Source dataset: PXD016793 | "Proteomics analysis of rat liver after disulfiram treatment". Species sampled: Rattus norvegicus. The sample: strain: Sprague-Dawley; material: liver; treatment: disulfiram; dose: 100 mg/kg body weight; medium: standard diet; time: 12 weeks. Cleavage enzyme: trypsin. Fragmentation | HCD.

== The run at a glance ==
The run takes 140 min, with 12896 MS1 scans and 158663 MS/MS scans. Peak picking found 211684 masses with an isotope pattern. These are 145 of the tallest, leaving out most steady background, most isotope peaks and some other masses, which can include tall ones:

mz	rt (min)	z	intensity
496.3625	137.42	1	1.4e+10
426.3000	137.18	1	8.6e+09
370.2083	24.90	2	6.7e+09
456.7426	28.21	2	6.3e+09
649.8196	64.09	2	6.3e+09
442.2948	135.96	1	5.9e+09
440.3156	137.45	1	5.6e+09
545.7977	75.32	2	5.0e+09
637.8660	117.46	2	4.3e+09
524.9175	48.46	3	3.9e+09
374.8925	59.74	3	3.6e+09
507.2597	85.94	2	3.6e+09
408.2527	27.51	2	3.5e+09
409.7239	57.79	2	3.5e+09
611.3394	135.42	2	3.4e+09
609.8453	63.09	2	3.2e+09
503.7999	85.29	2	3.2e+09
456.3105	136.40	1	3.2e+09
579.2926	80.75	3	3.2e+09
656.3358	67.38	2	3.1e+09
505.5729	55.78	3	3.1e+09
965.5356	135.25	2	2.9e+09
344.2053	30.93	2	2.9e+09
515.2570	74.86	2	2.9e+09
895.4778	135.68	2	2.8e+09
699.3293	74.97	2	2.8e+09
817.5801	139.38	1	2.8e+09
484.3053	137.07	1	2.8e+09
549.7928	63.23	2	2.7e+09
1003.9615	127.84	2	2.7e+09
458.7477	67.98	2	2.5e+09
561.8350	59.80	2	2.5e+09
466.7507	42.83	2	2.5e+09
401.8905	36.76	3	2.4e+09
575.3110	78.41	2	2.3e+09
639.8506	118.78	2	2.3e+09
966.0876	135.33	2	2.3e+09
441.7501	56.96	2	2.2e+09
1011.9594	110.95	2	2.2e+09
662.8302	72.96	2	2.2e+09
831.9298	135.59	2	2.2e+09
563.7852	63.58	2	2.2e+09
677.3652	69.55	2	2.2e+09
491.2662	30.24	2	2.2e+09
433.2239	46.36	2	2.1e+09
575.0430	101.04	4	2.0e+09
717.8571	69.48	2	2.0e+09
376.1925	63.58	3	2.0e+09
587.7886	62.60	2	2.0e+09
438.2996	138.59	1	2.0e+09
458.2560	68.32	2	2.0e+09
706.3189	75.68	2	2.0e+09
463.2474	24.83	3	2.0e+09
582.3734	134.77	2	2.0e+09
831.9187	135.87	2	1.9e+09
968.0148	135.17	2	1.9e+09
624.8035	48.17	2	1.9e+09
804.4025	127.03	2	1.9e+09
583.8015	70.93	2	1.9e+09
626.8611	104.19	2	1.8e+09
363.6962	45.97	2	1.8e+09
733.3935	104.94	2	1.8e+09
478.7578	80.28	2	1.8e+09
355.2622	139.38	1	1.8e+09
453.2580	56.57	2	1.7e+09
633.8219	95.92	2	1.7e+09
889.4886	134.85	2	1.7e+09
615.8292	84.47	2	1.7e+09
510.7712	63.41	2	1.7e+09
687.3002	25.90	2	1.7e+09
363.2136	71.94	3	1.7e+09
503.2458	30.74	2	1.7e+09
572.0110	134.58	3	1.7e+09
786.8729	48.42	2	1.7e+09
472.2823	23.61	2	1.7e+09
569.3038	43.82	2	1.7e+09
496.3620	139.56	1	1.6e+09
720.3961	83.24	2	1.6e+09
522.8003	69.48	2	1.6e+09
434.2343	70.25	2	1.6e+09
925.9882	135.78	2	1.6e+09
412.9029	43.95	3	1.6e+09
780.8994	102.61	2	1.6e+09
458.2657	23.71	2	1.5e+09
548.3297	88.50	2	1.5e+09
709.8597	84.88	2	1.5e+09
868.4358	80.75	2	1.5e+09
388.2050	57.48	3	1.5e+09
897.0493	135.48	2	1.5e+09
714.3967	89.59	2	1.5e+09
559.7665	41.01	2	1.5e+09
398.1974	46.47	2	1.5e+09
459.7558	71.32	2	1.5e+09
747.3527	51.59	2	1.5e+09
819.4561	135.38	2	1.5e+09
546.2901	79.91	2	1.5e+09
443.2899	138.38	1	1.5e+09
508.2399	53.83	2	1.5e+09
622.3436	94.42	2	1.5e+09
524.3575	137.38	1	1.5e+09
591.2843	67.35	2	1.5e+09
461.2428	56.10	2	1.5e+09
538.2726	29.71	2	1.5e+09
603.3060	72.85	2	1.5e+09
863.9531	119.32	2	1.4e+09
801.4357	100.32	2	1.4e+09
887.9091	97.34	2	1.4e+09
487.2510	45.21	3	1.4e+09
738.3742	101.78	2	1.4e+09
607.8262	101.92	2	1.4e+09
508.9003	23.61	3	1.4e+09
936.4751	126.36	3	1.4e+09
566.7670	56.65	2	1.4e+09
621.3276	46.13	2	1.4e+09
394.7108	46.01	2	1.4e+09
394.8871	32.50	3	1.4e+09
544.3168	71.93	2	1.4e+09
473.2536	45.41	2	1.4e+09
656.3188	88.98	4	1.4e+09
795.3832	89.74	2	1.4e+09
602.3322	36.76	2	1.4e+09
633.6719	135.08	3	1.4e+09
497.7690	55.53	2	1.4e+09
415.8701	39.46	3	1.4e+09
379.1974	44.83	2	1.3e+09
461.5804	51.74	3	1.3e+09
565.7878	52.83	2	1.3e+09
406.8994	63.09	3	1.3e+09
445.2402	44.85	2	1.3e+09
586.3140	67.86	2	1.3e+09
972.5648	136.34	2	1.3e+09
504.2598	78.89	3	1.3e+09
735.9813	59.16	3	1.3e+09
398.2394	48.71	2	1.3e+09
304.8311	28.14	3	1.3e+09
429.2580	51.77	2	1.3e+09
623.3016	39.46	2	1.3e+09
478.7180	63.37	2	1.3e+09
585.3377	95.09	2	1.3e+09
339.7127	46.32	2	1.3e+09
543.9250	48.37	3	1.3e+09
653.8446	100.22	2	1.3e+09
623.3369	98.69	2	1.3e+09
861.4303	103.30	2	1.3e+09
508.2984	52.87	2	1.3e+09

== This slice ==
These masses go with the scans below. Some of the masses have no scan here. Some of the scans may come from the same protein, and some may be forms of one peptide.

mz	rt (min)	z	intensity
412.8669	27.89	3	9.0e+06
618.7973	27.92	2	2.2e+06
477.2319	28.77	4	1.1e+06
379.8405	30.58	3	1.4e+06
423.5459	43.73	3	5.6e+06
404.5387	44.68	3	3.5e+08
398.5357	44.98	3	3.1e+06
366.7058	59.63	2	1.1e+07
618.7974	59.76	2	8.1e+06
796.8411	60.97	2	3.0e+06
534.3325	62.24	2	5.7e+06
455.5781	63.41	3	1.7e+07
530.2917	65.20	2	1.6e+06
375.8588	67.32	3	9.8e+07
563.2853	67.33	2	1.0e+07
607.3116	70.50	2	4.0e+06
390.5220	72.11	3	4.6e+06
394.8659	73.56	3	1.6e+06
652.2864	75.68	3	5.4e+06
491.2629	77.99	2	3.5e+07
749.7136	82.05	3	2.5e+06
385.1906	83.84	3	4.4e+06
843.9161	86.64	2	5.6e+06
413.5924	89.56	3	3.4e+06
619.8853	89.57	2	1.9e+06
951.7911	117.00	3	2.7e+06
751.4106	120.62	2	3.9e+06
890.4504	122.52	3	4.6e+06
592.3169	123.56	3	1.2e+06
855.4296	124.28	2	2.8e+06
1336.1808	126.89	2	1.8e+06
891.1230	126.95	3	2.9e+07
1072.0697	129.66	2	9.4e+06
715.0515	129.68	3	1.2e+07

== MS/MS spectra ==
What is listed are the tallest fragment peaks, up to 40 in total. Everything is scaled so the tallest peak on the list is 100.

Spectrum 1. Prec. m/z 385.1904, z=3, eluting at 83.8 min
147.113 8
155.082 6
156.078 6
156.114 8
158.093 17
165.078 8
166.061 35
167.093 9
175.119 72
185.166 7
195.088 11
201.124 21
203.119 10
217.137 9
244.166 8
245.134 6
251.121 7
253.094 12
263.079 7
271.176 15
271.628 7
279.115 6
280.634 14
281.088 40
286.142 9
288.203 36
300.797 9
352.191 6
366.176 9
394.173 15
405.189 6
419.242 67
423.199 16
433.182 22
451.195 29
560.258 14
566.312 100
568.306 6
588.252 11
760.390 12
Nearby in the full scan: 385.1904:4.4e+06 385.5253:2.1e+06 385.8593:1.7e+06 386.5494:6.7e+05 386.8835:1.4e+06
Call: (fo)-HDLGHFMLR 0.90
Protein: Flavin reductase (NADPH) (Blvrb, A0A8I5ZUN1)
Ions assigned: 158.093 -> y1-NH3, 166.061 -> b1, 167.093 -> internal GH-CO, 175.119 -> y1, 195.088 -> internal GH, 217.137 -> internal ML-CO, 245.134 -> internal ML, 251.121 -> internal FM-CO, 253.094 -> a2, 263.079 -> b2-H2O, 271.176 -> y2-NH3, 279.115 -> internal FM, 281.088 -> b2, 286.142 -> internal DLG, 288.203 -> y2, 352.191 -> y5^2+, 366.176 -> a3, 394.173 -> b3, 419.242 -> y3, 423.199 -> a4, 433.182 -> b4-H2O, 451.195 -> b4, 560.258 -> a5, 566.312 -> y4, 588.252 -> b5, 760.390 -> y6

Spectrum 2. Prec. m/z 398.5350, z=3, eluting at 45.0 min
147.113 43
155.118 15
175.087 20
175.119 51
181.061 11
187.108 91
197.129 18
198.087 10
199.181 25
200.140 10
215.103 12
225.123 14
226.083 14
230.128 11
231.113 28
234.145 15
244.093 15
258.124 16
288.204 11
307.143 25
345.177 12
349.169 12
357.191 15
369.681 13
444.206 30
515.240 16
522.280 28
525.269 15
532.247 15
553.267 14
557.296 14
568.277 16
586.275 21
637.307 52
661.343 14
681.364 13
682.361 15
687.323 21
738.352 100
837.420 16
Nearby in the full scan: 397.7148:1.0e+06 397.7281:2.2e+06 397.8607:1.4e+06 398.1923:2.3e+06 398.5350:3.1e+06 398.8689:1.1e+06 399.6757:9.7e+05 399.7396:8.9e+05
Call: LQDVTDD(-h2o)HIR 0.85 or none of these 0.15
Protein: Flavin reductase (NADPH) (Blvrb, A0A8I5ZUN1)
Ions assigned: 175.119 -> y1, 225.123 -> b2-NH3, 288.204 -> y2, 369.681 -> y6^2+, 522.280 -> y4, 532.247 -> y9-NH3^2+, 557.296 -> b5, 637.307 -> y5, 738.352 -> y6, 837.420 -> y7

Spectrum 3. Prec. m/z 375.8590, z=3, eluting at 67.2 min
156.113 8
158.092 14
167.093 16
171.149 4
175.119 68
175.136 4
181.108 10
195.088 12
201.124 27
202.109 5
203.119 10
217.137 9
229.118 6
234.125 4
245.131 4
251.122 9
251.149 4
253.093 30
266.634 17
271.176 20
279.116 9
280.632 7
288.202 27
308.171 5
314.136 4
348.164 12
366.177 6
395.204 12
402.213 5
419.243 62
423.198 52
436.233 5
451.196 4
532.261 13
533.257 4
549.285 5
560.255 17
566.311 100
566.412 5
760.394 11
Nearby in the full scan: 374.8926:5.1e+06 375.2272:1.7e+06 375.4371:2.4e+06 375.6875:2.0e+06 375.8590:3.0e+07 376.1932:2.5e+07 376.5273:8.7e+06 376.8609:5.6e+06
Compared with scan 1, the neutral mass is about 27.99 Da lighter. Recurring here: that scan's y1, y2, y3, y4 and y6. Moved by the same mass: that scan's b2 to 253.093, b3 to 366.177, b4 to 423.198, b5 to 560.255.
Call: HDLGHFMLR 0.99
Protein: Flavin reductase (NADPH) (Blvrb, A0A8I5ZUN1)
Ions assigned: 158.092 -> y1-NH3, 167.093 -> internal GH-CO, 175.119 -> y1, 195.088 -> internal GH, 201.124 -> internal DL-CO, 217.137 -> internal ML-CO, 229.118 -> internal DL, 245.131 -> internal ML, 251.122 -> internal FM-CO, 253.093 -> b2, 271.176 -> y2-NH3, 279.116 -> internal FM, 280.632 -> b5^2+, 288.202 -> y2, 308.171 -> internal LGH, 348.164 -> b3-H2O, 366.177 -> b3, 395.204 -> a4, 402.213 -> y3-NH3, 419.243 -> y3, 423.198 -> b4, 532.261 -> a5, 549.285 -> y4-NH3, 560.255 -> b5, 566.311 -> y4, 760.394 -> y6

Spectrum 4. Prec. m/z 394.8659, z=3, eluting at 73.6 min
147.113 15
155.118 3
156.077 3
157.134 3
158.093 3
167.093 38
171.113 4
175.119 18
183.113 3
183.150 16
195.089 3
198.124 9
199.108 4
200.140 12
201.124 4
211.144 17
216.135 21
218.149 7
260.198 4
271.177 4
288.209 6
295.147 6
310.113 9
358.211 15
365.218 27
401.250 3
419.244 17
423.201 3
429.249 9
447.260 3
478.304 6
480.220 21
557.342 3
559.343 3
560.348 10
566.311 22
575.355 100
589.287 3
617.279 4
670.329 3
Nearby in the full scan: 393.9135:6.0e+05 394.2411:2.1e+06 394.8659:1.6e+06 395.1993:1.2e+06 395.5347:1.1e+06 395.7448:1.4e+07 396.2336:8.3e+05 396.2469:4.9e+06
Compared with scan 3, this peptide measures about 57.02 Da heavier. The peaks in common include scan 3's y1, y3 and y4. Moved by the same mass: that scan's b2 to 310.113, b3 to 423.201, b4 to 480.220, b5 to 617.279.
Call: H(cam)DLGHFMLR 0.60 or (cam)-HDLGHFMLR 0.25
Protein: Flavin reductase (NADPH) (Blvrb, A0A8I5ZUN1)
Ions assigned (top candidate): 158.093 -> y1-NH3, 167.093 -> a1, 175.119 -> y1, 271.177 -> y2-NH3, 310.113 -> b2, 419.244 -> y3, 423.201 -> b3, 480.220 -> b4, 566.311 -> y4, 589.287 -> a5, 617.279 -> b5

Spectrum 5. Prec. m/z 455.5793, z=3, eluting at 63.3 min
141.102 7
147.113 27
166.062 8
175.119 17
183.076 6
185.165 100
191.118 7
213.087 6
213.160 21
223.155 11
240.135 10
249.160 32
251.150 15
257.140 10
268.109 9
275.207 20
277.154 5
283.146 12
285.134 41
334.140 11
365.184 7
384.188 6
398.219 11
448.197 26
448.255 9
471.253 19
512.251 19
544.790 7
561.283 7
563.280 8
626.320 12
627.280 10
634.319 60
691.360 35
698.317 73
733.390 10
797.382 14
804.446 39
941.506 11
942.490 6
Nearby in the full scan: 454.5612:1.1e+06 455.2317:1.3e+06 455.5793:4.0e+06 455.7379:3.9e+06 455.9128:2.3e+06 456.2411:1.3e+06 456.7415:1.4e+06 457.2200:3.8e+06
Call: LQSSNHPNNLLK 0.35 or none of these 0.65
Protein: Zinc finger and BTB domain containing 39 (Zbtb39, A0A8I6ARN3), if the peptide is right
Ions assigned: 147.113 -> y1, 512.251 -> b5-H2O, 626.320 -> y11^2+
Apparently also in the isolation window: LVADFM(ox)AK (2+), giving 213.160 -> b2, 365.184 -> y3, 627.280 -> y5, 698.317 -> y6, 797.382 -> y7

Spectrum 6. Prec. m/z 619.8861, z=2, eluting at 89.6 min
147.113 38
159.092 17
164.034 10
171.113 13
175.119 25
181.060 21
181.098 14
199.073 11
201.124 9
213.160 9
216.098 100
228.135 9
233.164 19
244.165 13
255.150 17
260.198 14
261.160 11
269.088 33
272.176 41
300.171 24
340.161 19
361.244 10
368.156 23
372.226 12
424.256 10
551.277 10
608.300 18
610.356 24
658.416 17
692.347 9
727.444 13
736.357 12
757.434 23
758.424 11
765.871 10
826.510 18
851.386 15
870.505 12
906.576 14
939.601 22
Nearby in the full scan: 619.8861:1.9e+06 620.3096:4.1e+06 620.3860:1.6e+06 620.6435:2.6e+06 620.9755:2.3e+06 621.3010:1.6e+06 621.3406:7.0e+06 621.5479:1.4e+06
Call: WLIVINKPQK 0.99
Protein: Integral membrane transport protein UST4r (Ust4r, A0A8I6ANT8)
Ions assigned: 147.113 -> y1, 159.092 -> imm W, 272.176 -> a2, 300.171 -> b2, 372.226 -> y3, 727.444 -> y6, 826.510 -> y7, 939.601 -> y8

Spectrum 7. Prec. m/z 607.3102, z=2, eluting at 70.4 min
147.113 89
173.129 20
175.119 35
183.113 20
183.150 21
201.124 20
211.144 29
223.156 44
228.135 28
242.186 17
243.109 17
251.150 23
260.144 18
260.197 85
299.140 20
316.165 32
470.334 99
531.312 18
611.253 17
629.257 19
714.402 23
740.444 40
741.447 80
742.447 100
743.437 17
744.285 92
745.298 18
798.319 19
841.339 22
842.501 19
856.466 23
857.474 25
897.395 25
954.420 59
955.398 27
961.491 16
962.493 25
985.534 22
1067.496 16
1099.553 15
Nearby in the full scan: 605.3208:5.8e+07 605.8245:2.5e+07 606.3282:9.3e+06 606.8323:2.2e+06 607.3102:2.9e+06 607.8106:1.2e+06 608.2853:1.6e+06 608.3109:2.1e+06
Call: (pyro)-QEMKEDPIIK 0.99
Protein: Integral membrane transport protein UST4r (Ust4r, A0A8I6ANT8)
Ions assigned: 147.113 -> y1, 242.186 -> y2-H2O, 260.197 -> y2, 470.334 -> y4, 611.253 -> b5-H2O, 629.257 -> b5, 714.402 -> y6, 744.285 -> b6, 841.339 -> b7, 842.501 -> y7, 954.420 -> b8, 1067.496 -> b9

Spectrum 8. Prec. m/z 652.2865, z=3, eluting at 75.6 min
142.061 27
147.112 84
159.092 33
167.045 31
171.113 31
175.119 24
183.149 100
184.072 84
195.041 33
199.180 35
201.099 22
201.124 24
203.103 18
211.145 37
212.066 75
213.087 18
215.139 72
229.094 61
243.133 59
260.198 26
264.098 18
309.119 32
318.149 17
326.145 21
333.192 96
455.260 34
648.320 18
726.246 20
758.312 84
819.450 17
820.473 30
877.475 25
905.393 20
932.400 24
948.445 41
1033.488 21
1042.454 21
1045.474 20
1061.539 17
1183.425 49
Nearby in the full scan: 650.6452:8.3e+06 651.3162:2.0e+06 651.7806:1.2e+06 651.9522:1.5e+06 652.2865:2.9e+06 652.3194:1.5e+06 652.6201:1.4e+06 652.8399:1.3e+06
Call: NNPLPDC(cam)THDVENDWK at M+1 0.90
Protein: Integral membrane transport protein UST4r (Ust4r, A0A8I6ANT8)
Ions assigned: 147.112 -> y1, 159.092 -> imm W, 201.099 -> a2, 212.066 -> b2-NH3, 229.094 -> b2, 309.119 -> b3-NH3, 326.145 -> b3, 333.192 -> y2, 726.246 -> internal PDC(cam)THD, 758.312 -> y12^2+, 905.393 -> y7, 1042.454 -> y8

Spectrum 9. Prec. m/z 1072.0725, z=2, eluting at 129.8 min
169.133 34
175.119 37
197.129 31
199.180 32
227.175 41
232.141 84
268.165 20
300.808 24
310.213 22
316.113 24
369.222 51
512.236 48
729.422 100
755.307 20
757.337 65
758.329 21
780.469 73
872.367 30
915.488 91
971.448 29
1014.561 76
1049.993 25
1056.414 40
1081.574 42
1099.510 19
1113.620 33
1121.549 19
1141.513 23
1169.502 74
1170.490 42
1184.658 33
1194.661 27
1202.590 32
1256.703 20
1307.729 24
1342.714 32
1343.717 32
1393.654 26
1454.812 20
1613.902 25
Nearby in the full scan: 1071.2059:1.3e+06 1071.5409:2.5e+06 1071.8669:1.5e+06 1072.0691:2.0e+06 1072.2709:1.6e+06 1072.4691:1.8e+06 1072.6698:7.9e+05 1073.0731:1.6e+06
Call: VVAC(cam)TSAFLLWDPSKVPPR 0.90
Protein: Flavin reductase (NADPH) (Blvrb, A0A8I5ZUN1)
Ions assigned: 175.119 -> y1, 369.222 -> y3, 780.469 -> y7, 1081.574 -> y9, 1194.661 -> y10, 1307.729 -> y11, 1454.812 -> y12

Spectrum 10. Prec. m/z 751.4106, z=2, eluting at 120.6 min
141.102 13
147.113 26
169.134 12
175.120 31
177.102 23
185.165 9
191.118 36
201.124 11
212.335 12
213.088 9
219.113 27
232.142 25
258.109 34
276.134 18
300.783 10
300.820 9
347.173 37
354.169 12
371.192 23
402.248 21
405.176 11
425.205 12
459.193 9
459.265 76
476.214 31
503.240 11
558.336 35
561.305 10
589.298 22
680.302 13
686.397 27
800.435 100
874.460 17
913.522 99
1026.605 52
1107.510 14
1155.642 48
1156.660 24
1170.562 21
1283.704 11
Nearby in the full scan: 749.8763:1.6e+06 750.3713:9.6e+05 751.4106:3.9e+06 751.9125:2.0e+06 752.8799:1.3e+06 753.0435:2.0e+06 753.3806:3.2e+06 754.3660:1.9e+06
Call: AFQELLNQVGGLGR 0.99
Protein: Integral membrane transport protein UST4r (Ust4r, A0A8I6ANT8)
Ions assigned: 175.120 -> y1, 191.118 -> a2, 219.113 -> b2, 232.142 -> y2, 258.109 -> internal QE, 276.134 -> internal FQ, 347.173 -> b3, 371.192 -> internal QEL, 402.248 -> y4, 405.176 -> internal FQE, 459.193 -> b4-NH3, 459.265 -> y5, 476.214 -> b4, 558.336 -> y6, 561.305 -> a5, 589.298 -> b5, 686.397 -> y7, 800.435 -> y8, 913.522 -> y9, 1026.605 -> y10, 1155.642 -> y11, 1283.704 -> y12

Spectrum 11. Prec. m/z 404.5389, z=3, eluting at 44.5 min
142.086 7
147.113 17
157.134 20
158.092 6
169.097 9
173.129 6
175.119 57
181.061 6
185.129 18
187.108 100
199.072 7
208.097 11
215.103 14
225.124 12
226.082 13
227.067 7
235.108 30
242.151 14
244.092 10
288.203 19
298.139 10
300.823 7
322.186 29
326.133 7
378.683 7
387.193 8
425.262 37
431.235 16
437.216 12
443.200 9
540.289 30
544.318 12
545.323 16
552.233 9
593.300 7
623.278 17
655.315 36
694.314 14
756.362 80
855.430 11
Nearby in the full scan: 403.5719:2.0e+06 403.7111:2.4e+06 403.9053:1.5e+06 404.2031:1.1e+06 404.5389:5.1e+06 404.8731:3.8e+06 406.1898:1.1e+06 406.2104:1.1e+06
Relative to scan 2, this peptide measures about 18.01 Da heavier. Shared peaks include scan 2's y1 and y2. Shifted by that mass, divided by the ion's charge: that scan's y4 to 540.289, y5 to 655.315, y6 to 756.362, y6^2+ to 378.683, y7 to 855.430.
Call: LQDVTDDHIR 0.99
Protein: Flavin reductase (NADPH) (Blvrb, A0A8I5ZUN1)
Ions assigned: 158.092 -> y1-NH3, 175.119 -> y1, 187.108 -> internal DV-CO, 215.103 -> internal DV, 225.124 -> b2-NH3, 242.151 -> b2, 244.092 -> internal QD, 288.203 -> y2, 378.683 -> y6^2+, 425.262 -> y3, 540.289 -> y4, 655.315 -> y5, 756.362 -> y6, 855.430 -> y7

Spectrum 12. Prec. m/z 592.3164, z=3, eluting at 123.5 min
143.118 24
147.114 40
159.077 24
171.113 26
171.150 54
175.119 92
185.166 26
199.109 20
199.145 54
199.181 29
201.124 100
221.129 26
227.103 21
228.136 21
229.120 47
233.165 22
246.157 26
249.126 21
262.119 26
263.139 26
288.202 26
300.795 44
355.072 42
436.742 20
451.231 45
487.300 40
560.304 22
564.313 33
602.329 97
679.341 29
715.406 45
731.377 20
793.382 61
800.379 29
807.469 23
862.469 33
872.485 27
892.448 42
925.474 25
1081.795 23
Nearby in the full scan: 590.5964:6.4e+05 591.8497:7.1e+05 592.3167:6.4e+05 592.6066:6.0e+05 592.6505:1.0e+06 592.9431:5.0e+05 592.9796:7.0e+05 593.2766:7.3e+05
Call: DLVDKGGDIFLDQLAR 0.99
Protein: E3 ubiquitin-protein ligase (Hectd1, D3ZLS5)
Ions assigned: 175.119 -> y1, 201.124 -> a2, 229.120 -> b2, 246.157 -> y2, 487.300 -> y4, 602.329 -> y5, 715.406 -> y6, 800.379 -> b8, 862.469 -> y7

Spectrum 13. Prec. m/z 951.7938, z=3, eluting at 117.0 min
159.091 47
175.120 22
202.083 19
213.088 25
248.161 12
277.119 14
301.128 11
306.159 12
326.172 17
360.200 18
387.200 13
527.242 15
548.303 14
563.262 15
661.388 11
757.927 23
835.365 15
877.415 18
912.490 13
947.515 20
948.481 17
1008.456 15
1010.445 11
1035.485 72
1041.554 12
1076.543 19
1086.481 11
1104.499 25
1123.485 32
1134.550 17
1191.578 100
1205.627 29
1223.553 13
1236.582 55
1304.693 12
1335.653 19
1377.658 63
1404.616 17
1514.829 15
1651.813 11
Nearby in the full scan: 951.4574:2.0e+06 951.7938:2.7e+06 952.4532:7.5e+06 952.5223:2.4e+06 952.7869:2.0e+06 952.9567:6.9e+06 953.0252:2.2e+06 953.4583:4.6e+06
Call: SNFHSTTVTEWNLVC(cam)ESQALNSVTK at M+1 0.90
Protein: Integral membrane transport protein UST4r (Ust4r, A0A8I6ANT8)
Ions assigned: 159.091 -> imm W, 202.083 -> b2, 248.161 -> y2, 548.303 -> y5, 661.388 -> y6, 947.515 -> y9, 1076.543 -> y10, 1086.481 -> b10-H2O, 1104.499 -> b10, 1236.582 -> y11, 1335.653 -> y12, 1404.616 -> b12

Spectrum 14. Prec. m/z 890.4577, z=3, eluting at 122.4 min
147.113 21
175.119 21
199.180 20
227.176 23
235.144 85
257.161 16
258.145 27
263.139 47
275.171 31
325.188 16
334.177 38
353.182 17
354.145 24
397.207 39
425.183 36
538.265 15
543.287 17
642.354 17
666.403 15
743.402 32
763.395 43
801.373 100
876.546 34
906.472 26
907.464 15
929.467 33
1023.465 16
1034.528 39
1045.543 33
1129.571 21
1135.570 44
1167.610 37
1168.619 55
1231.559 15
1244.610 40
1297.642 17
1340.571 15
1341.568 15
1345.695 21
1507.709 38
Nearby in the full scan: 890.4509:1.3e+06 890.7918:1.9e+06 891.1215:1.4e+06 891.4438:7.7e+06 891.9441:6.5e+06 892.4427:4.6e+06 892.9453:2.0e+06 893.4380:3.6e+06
Call: YVAVM(ox)PPHIGDQPLTGAYTVTLD(-h2o)GR 0.25 or YVAVM(ox)PPHIGDQPLTGAYTVT(-h2o)LDGR 0.15 or none of these 0.60
Protein: Flavin reductase (NADPH) (Blvrb, A0A8I5ZUN1), if the peptide is right
Ions assigned (top candidate): 175.119 -> y1, 235.144 -> a2, 263.139 -> b2, 334.177 -> b3, 543.287 -> y5, 642.354 -> y6, 743.402 -> y7, 906.472 -> y8, 1034.528 -> y10, 1045.543 -> y20^2+, 1135.570 -> y11, 1345.695 -> y13

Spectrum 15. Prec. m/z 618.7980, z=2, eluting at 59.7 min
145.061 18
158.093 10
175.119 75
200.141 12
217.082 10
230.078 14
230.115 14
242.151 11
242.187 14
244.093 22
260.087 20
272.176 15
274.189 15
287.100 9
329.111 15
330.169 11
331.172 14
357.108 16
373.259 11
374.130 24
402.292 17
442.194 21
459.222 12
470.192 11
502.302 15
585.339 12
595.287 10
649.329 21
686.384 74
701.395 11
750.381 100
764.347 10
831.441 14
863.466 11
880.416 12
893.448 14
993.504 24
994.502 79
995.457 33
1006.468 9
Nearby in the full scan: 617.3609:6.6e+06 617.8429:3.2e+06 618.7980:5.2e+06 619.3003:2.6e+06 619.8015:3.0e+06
Call: SGDNITM(ox)EVVR 0.50 or SGDNLTM(ox)EVVR 0.50
Protein: Integral membrane transport protein UST4r (Ust4r, A0A8I6ANT8)
Ions assigned (top candidate): 145.061 -> b2, 158.093 -> y1-NH3, 175.119 -> y1, 230.078 -> internal DN, 260.087 -> b3, 274.189 -> y2, 287.100 -> internal GDN, 357.108 -> b4-NH3, 373.259 -> y3, 374.130 -> b4, 470.192 -> b5-NH3, 502.302 -> y4, 585.339 -> y5-CH4SO, 649.329 -> y5, 686.384 -> y6-CH4SO, 750.381 -> y6, 863.466 -> y7

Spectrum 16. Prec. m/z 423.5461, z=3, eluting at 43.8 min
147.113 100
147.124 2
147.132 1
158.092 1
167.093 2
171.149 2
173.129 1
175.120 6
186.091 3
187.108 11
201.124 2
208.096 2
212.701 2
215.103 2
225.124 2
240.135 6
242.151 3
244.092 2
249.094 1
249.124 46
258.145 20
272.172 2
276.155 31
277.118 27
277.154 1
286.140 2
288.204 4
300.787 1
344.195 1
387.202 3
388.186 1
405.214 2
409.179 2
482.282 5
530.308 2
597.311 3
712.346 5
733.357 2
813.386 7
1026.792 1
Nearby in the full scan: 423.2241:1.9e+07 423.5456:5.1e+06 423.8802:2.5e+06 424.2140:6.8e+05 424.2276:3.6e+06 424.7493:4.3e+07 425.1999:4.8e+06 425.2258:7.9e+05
Call: LQDVTDDH(cam)IR 0.40 or none of these 0.60
Protein: Flavin reductase (NADPH) (Blvrb, A0A8I5ZUN1), if the peptide is right
Ions assigned: 158.092 -> y1-NH3, 175.120 -> y1, 225.124 -> b2-NH3, 242.151 -> b2, 288.204 -> y2, 482.282 -> y3, 597.311 -> y4, 712.346 -> y5, 813.386 -> y6

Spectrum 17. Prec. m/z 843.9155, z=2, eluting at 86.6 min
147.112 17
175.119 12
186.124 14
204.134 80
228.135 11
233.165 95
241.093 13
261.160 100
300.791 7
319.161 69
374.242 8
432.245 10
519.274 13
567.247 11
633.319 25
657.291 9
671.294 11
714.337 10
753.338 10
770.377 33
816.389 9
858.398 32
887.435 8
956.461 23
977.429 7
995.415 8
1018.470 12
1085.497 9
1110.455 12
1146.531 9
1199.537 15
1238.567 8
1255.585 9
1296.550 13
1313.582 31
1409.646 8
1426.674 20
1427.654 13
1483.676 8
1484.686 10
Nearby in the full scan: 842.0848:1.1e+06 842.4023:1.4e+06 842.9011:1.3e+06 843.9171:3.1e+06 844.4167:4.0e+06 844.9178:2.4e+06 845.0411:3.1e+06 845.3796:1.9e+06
Call: unassigned

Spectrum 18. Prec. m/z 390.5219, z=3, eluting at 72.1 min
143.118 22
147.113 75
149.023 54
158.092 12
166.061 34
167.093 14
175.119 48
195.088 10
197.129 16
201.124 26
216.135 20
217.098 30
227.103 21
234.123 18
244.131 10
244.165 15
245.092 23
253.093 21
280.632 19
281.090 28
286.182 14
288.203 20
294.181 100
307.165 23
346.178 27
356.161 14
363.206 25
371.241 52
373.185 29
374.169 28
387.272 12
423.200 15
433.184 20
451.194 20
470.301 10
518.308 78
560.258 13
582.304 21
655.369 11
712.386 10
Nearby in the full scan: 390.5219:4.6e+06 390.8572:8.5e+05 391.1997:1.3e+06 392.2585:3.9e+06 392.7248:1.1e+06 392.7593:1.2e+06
Against scan 1, this peptide measures about 15.99 Da heavier. Shared peaks include scan 1's b1, b2, b4, y1 and y2. Moved by the same mass: scan 1's y4 to 582.304.
Call: (fo)-HDLGHFM(ox)LR 0.80 or none of these 0.20
Protein: Flavin reductase (NADPH) (Blvrb, A0A8I5ZUN1), if the peptide is right
Ions assigned: 158.092 -> y1-NH3, 166.061 -> b1, 175.119 -> y1, 217.098 -> b4-H2O^2+, 253.093 -> a2, 281.090 -> b2, 288.203 -> y2, 371.241 -> y3-CH4SO, 423.200 -> a4, 433.184 -> b4-H2O, 451.194 -> b4, 518.308 -> y4-CH4SO, 582.304 -> y4, 655.369 -> y5-CH4SO, 712.386 -> y6-CH4SO

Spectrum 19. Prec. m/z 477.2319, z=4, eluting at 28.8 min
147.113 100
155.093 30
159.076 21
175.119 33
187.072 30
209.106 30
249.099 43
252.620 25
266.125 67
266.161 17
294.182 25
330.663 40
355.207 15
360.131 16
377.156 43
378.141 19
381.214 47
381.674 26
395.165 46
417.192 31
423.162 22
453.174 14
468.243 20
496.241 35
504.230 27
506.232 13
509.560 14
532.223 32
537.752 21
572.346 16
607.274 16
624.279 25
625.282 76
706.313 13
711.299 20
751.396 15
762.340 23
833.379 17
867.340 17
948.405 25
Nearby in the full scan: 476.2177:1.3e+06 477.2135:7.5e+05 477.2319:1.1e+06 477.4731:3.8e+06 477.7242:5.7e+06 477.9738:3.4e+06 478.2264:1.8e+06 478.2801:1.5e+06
Call: not identified

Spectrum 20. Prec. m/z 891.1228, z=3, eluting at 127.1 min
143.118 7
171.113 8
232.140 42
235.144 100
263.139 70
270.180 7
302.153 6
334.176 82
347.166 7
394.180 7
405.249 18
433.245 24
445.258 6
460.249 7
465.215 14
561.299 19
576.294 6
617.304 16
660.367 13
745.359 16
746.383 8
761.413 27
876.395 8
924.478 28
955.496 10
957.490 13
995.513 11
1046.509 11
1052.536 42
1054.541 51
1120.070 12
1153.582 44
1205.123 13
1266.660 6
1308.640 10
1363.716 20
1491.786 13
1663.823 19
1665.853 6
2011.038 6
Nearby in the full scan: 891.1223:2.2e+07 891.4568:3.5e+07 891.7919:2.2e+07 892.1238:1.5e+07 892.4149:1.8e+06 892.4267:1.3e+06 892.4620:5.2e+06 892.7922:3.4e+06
Call: YVAVMPPHIGDQPLTGAYTVTLDGR 0.99
Protein: Flavin reductase (NADPH) (Blvrb, A0A8I5ZUN1)
Ions assigned: 143.118 -> internal VA-CO, 171.113 -> internal VA, 232.140 -> y2, 235.144 -> a2, 263.139 -> b2, 270.180 -> internal VAV, 302.153 -> internal AVM, 334.176 -> b3, 347.166 -> y3, 405.249 -> a4, 433.245 -> b4, 445.258 -> internal PPHI, 460.249 -> y4, 561.299 -> y5, 617.304 -> internal PPHIGD, 660.367 -> y6, 761.413 -> y7, 924.478 -> y8, 957.490 -> y18^2+, 995.513 -> y9, 1052.536 -> y10, 1054.541 -> y20^2+, 1120.070 -> y21^2+, 1153.582 -> y11, 1205.123 -> y23^2+, 1266.660 -> y12, 1308.640 -> b12, 1363.716 -> y13, 1491.786 -> y14, 1663.823 -> y16, 2011.038 -> y19

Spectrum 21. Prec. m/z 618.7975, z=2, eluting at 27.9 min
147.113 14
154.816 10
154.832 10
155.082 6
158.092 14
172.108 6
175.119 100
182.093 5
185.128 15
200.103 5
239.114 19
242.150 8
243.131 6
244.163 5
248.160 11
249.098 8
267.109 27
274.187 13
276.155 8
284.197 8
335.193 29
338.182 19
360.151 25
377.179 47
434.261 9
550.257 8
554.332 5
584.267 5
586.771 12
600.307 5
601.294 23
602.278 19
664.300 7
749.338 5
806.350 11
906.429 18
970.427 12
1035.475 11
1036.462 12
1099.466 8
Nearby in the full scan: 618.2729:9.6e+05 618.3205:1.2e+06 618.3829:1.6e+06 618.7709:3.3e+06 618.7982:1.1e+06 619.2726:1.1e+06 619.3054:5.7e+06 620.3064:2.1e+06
Call: ISEDKNPDYR 0.85 or none of these 0.15
Protein: Junction plakoglobin (Jup, Q6P0K8)
Ions assigned: 158.092 -> y1-NH3, 175.119 -> y1, 338.182 -> y2, 550.257 -> y4, 664.300 -> y5, 1036.462 -> y8

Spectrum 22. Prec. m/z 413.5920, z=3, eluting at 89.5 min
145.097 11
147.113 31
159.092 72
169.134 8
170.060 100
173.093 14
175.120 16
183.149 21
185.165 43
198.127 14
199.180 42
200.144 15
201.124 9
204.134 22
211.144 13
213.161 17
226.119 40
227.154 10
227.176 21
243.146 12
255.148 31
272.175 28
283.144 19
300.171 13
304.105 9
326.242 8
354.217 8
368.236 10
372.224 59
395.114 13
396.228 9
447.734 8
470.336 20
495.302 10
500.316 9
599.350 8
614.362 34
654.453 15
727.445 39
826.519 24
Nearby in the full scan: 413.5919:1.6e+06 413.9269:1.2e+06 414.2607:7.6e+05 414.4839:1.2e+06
Same neutral mass as scan 6, at another charge and at about the same time. Shared peaks include scan 6's b2, y1, y3, y6 and y7.
Call: WLIVINKPQK 0.99
Protein: Integral membrane transport protein UST4r (Ust4r, A0A8I6ANT8)
Ions assigned: 147.113 -> y1, 159.092 -> imm W, 272.175 -> a2, 300.171 -> b2, 326.242 -> internal LIV, 372.224 -> y3, 500.316 -> y4, 614.362 -> y5, 727.445 -> y6, 826.519 -> y7

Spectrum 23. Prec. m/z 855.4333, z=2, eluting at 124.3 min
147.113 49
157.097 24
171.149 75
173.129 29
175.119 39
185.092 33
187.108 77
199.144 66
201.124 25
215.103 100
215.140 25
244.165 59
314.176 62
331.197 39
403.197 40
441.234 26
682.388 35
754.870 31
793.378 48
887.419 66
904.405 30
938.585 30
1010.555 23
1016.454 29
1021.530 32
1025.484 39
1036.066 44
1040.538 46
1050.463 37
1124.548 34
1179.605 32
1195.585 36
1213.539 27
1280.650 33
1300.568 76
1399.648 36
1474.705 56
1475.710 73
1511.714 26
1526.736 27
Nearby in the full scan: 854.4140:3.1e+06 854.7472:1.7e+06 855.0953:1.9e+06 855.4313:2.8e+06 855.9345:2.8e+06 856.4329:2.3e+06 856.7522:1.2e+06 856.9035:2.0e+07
Call: VVAC(cam)TSAFLLW(ox)DPSK 0.35 or none of these 0.65
Protein: Flavin reductase (NADPH) (Blvrb, A0A8I5ZUN1), if the peptide is right
Ions assigned: 147.113 -> y1, 171.149 -> a2, 199.144 -> b2, 331.197 -> y3, 1021.530 -> y8, 1179.605 -> y10, 1280.650 -> y11, 1511.714 -> y13

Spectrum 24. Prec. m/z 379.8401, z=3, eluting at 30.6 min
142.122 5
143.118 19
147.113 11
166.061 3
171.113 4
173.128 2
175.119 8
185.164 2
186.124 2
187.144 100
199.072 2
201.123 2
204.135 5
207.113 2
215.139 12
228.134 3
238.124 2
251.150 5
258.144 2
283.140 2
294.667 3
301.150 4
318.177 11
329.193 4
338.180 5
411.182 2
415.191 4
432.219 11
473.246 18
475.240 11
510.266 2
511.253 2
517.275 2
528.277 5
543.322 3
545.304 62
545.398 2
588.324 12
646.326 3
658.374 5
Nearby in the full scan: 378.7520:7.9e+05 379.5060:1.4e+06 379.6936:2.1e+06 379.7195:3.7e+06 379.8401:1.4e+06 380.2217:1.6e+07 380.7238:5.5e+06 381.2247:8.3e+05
Call: unidentified

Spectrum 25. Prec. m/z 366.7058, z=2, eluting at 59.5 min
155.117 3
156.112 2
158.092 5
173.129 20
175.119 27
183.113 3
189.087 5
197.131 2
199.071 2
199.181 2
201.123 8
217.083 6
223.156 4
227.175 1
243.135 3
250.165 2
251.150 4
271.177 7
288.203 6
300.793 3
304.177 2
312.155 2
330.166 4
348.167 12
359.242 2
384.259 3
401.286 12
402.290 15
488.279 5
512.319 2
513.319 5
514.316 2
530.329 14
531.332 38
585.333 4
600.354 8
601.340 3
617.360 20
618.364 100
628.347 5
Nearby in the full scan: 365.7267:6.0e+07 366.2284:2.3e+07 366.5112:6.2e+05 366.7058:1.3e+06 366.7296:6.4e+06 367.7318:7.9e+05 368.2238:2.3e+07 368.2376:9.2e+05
Call: unassigned

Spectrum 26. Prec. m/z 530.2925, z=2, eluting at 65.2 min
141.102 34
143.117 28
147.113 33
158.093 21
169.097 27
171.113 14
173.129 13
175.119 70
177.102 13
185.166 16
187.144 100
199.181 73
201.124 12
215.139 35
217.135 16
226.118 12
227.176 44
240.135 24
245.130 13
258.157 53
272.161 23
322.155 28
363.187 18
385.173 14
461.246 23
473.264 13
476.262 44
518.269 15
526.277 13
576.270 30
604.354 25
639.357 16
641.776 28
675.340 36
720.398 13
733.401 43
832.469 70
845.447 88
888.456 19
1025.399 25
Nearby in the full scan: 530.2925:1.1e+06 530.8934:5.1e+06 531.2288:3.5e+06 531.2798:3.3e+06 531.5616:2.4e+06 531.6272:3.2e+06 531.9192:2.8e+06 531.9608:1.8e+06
Call: TLGLVDTGQR 0.99
Protein: Plasma membrane ascorbate-dependent reductase CYBRD1 (Cybrd1, Q5RKJ2)
Ions assigned: 158.093 -> y1-NH3, 175.119 -> y1, 187.144 -> a2, 215.139 -> b2, 272.161 -> b3, 461.246 -> y4, 576.270 -> y5, 675.340 -> y6, 845.447 -> y8

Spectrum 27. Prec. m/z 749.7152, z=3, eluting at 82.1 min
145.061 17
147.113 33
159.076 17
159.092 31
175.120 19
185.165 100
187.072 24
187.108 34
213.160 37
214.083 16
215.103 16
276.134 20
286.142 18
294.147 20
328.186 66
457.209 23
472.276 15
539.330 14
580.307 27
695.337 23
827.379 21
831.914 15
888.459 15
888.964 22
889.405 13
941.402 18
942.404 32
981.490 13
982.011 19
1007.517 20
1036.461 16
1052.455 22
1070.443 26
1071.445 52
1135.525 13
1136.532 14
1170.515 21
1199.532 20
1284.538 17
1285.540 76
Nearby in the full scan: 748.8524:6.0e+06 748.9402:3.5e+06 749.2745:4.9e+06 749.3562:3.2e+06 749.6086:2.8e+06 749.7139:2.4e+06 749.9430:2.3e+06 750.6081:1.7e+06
Call: no reliable match

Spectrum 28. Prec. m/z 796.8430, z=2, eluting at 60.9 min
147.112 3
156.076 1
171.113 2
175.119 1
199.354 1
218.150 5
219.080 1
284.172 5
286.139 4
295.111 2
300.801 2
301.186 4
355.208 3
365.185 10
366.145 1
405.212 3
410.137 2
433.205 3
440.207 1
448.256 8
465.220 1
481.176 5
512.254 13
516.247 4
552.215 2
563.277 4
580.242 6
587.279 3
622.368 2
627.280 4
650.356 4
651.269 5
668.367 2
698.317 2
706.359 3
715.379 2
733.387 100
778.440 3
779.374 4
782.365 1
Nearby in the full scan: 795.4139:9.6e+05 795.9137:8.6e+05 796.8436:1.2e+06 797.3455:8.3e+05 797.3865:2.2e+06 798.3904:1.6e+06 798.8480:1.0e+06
Call: not identified

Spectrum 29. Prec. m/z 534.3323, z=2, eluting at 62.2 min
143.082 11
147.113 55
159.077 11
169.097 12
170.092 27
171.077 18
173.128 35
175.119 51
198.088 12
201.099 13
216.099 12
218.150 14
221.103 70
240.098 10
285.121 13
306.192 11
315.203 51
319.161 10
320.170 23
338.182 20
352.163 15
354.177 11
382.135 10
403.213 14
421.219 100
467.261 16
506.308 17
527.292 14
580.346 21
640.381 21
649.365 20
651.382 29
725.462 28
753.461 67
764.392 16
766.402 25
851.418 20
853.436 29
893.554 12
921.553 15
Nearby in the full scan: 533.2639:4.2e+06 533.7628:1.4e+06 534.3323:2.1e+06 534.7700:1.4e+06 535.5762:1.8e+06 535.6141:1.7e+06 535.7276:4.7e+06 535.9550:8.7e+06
Call: RLQELLPAK 0.98
Protein: Vitamin K-dependent gamma-carboxylase (Ggcx, O88496)
Ions assigned: 147.113 -> y1, 218.150 -> y2, 315.203 -> y3, 527.292 -> b4, 640.381 -> b5, 753.461 -> b6, 893.554 -> y8-H2O, 921.553 -> b8

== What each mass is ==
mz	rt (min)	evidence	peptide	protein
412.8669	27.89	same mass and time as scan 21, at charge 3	ISEDKNPDYR	Jup
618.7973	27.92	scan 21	ISEDKNPDYR	Jup
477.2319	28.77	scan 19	not assigned	-
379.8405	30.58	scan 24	not assigned	-
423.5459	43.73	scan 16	LQDVTDDH(cam)IR (only a guess)	Blvrb, if the peptide is right
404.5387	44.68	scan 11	LQDVTDDHIR	Blvrb
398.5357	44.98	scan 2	LQDVTDD(-h2o)HIR	Blvrb
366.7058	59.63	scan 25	not assigned	-
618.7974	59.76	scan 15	SGDNITM(ox)EVVR (I or L uncertain)	Ust4r
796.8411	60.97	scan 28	not assigned	-
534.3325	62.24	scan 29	RLQELLPAK	Ggcx
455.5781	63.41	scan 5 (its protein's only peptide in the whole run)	LQSSNHPNNLLK (only a guess)	Zbtb39, if the peptide is right (rests on one peptide)
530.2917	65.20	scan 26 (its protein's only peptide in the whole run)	TLGLVDTGQR	Cybrd1 (rests on one peptide)
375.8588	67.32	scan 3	HDLGHFMLR	Blvrb
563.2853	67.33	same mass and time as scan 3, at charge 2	HDLGHFMLR	Blvrb
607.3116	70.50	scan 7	(pyro)-QEMKEDPIIK	Ust4r
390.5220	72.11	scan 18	(fo)-HDLGHFM(ox)LR (uncertain)	Blvrb, if the peptide is right
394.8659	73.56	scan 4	H(cam)DLGHFMLR (site uncertain)	Blvrb
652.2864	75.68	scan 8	NNPLPDC(cam)THDVENDWK at M+1	Ust4r
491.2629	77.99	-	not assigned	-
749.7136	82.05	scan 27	not assigned	-
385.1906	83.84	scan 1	(fo)-HDLGHFMLR	Blvrb
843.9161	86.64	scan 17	not assigned	-
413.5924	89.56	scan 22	WLIVINKPQK	Ust4r
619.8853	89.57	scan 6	WLIVINKPQK	Ust4r
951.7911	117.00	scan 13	SNFHSTTVTEWNLVC(cam)ESQALNSVTK at M+1	Ust4r
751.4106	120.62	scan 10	AFQELLNQVGGLGR	Ust4r
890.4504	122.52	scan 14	YVAVM(ox)PPHIGDQPLTGAYTVTLD(-h2o)GR (only a guess)	Blvrb, if the peptide is right
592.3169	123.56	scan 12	DLVDKGGDIFLDQLAR	Hectd1
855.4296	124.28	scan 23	VVAC(cam)TSAFLLW(ox)DPSK (only a guess)	Blvrb, if the peptide is right
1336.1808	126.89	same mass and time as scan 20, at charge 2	YVAVMPPHIGDQPLTGAYTVTLDGR	Blvrb
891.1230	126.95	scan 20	YVAVMPPHIGDQPLTGAYTVTLDGR	Blvrb
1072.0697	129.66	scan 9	VVAC(cam)TSAFLLWDPSKVPPR	Blvrb
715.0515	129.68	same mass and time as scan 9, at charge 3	VVAC(cam)TSAFLLWDPSKVPPR	Blvrb

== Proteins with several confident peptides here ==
- Scans 1, 2, 3, 4, 9, 11 and 20: 4 peptides of Flavin reductase (NADPH) (Blvrb, A0A8I5ZUN1). These scans cover residues 106-134, 146-170 and 179-187 of its 216 residues. Scans 14, 16, 18 and 23 may belong here too.
- Scans 6, 7, 8, 10, 13, 15 and 22: 6 peptides of Integral membrane transport protein UST4r (Ust4r, A0A8I6ANT8). These scans cover residues 2-15, 125-149, 285-294, 311-321, 520-535 and 539-548 of its 552 residues.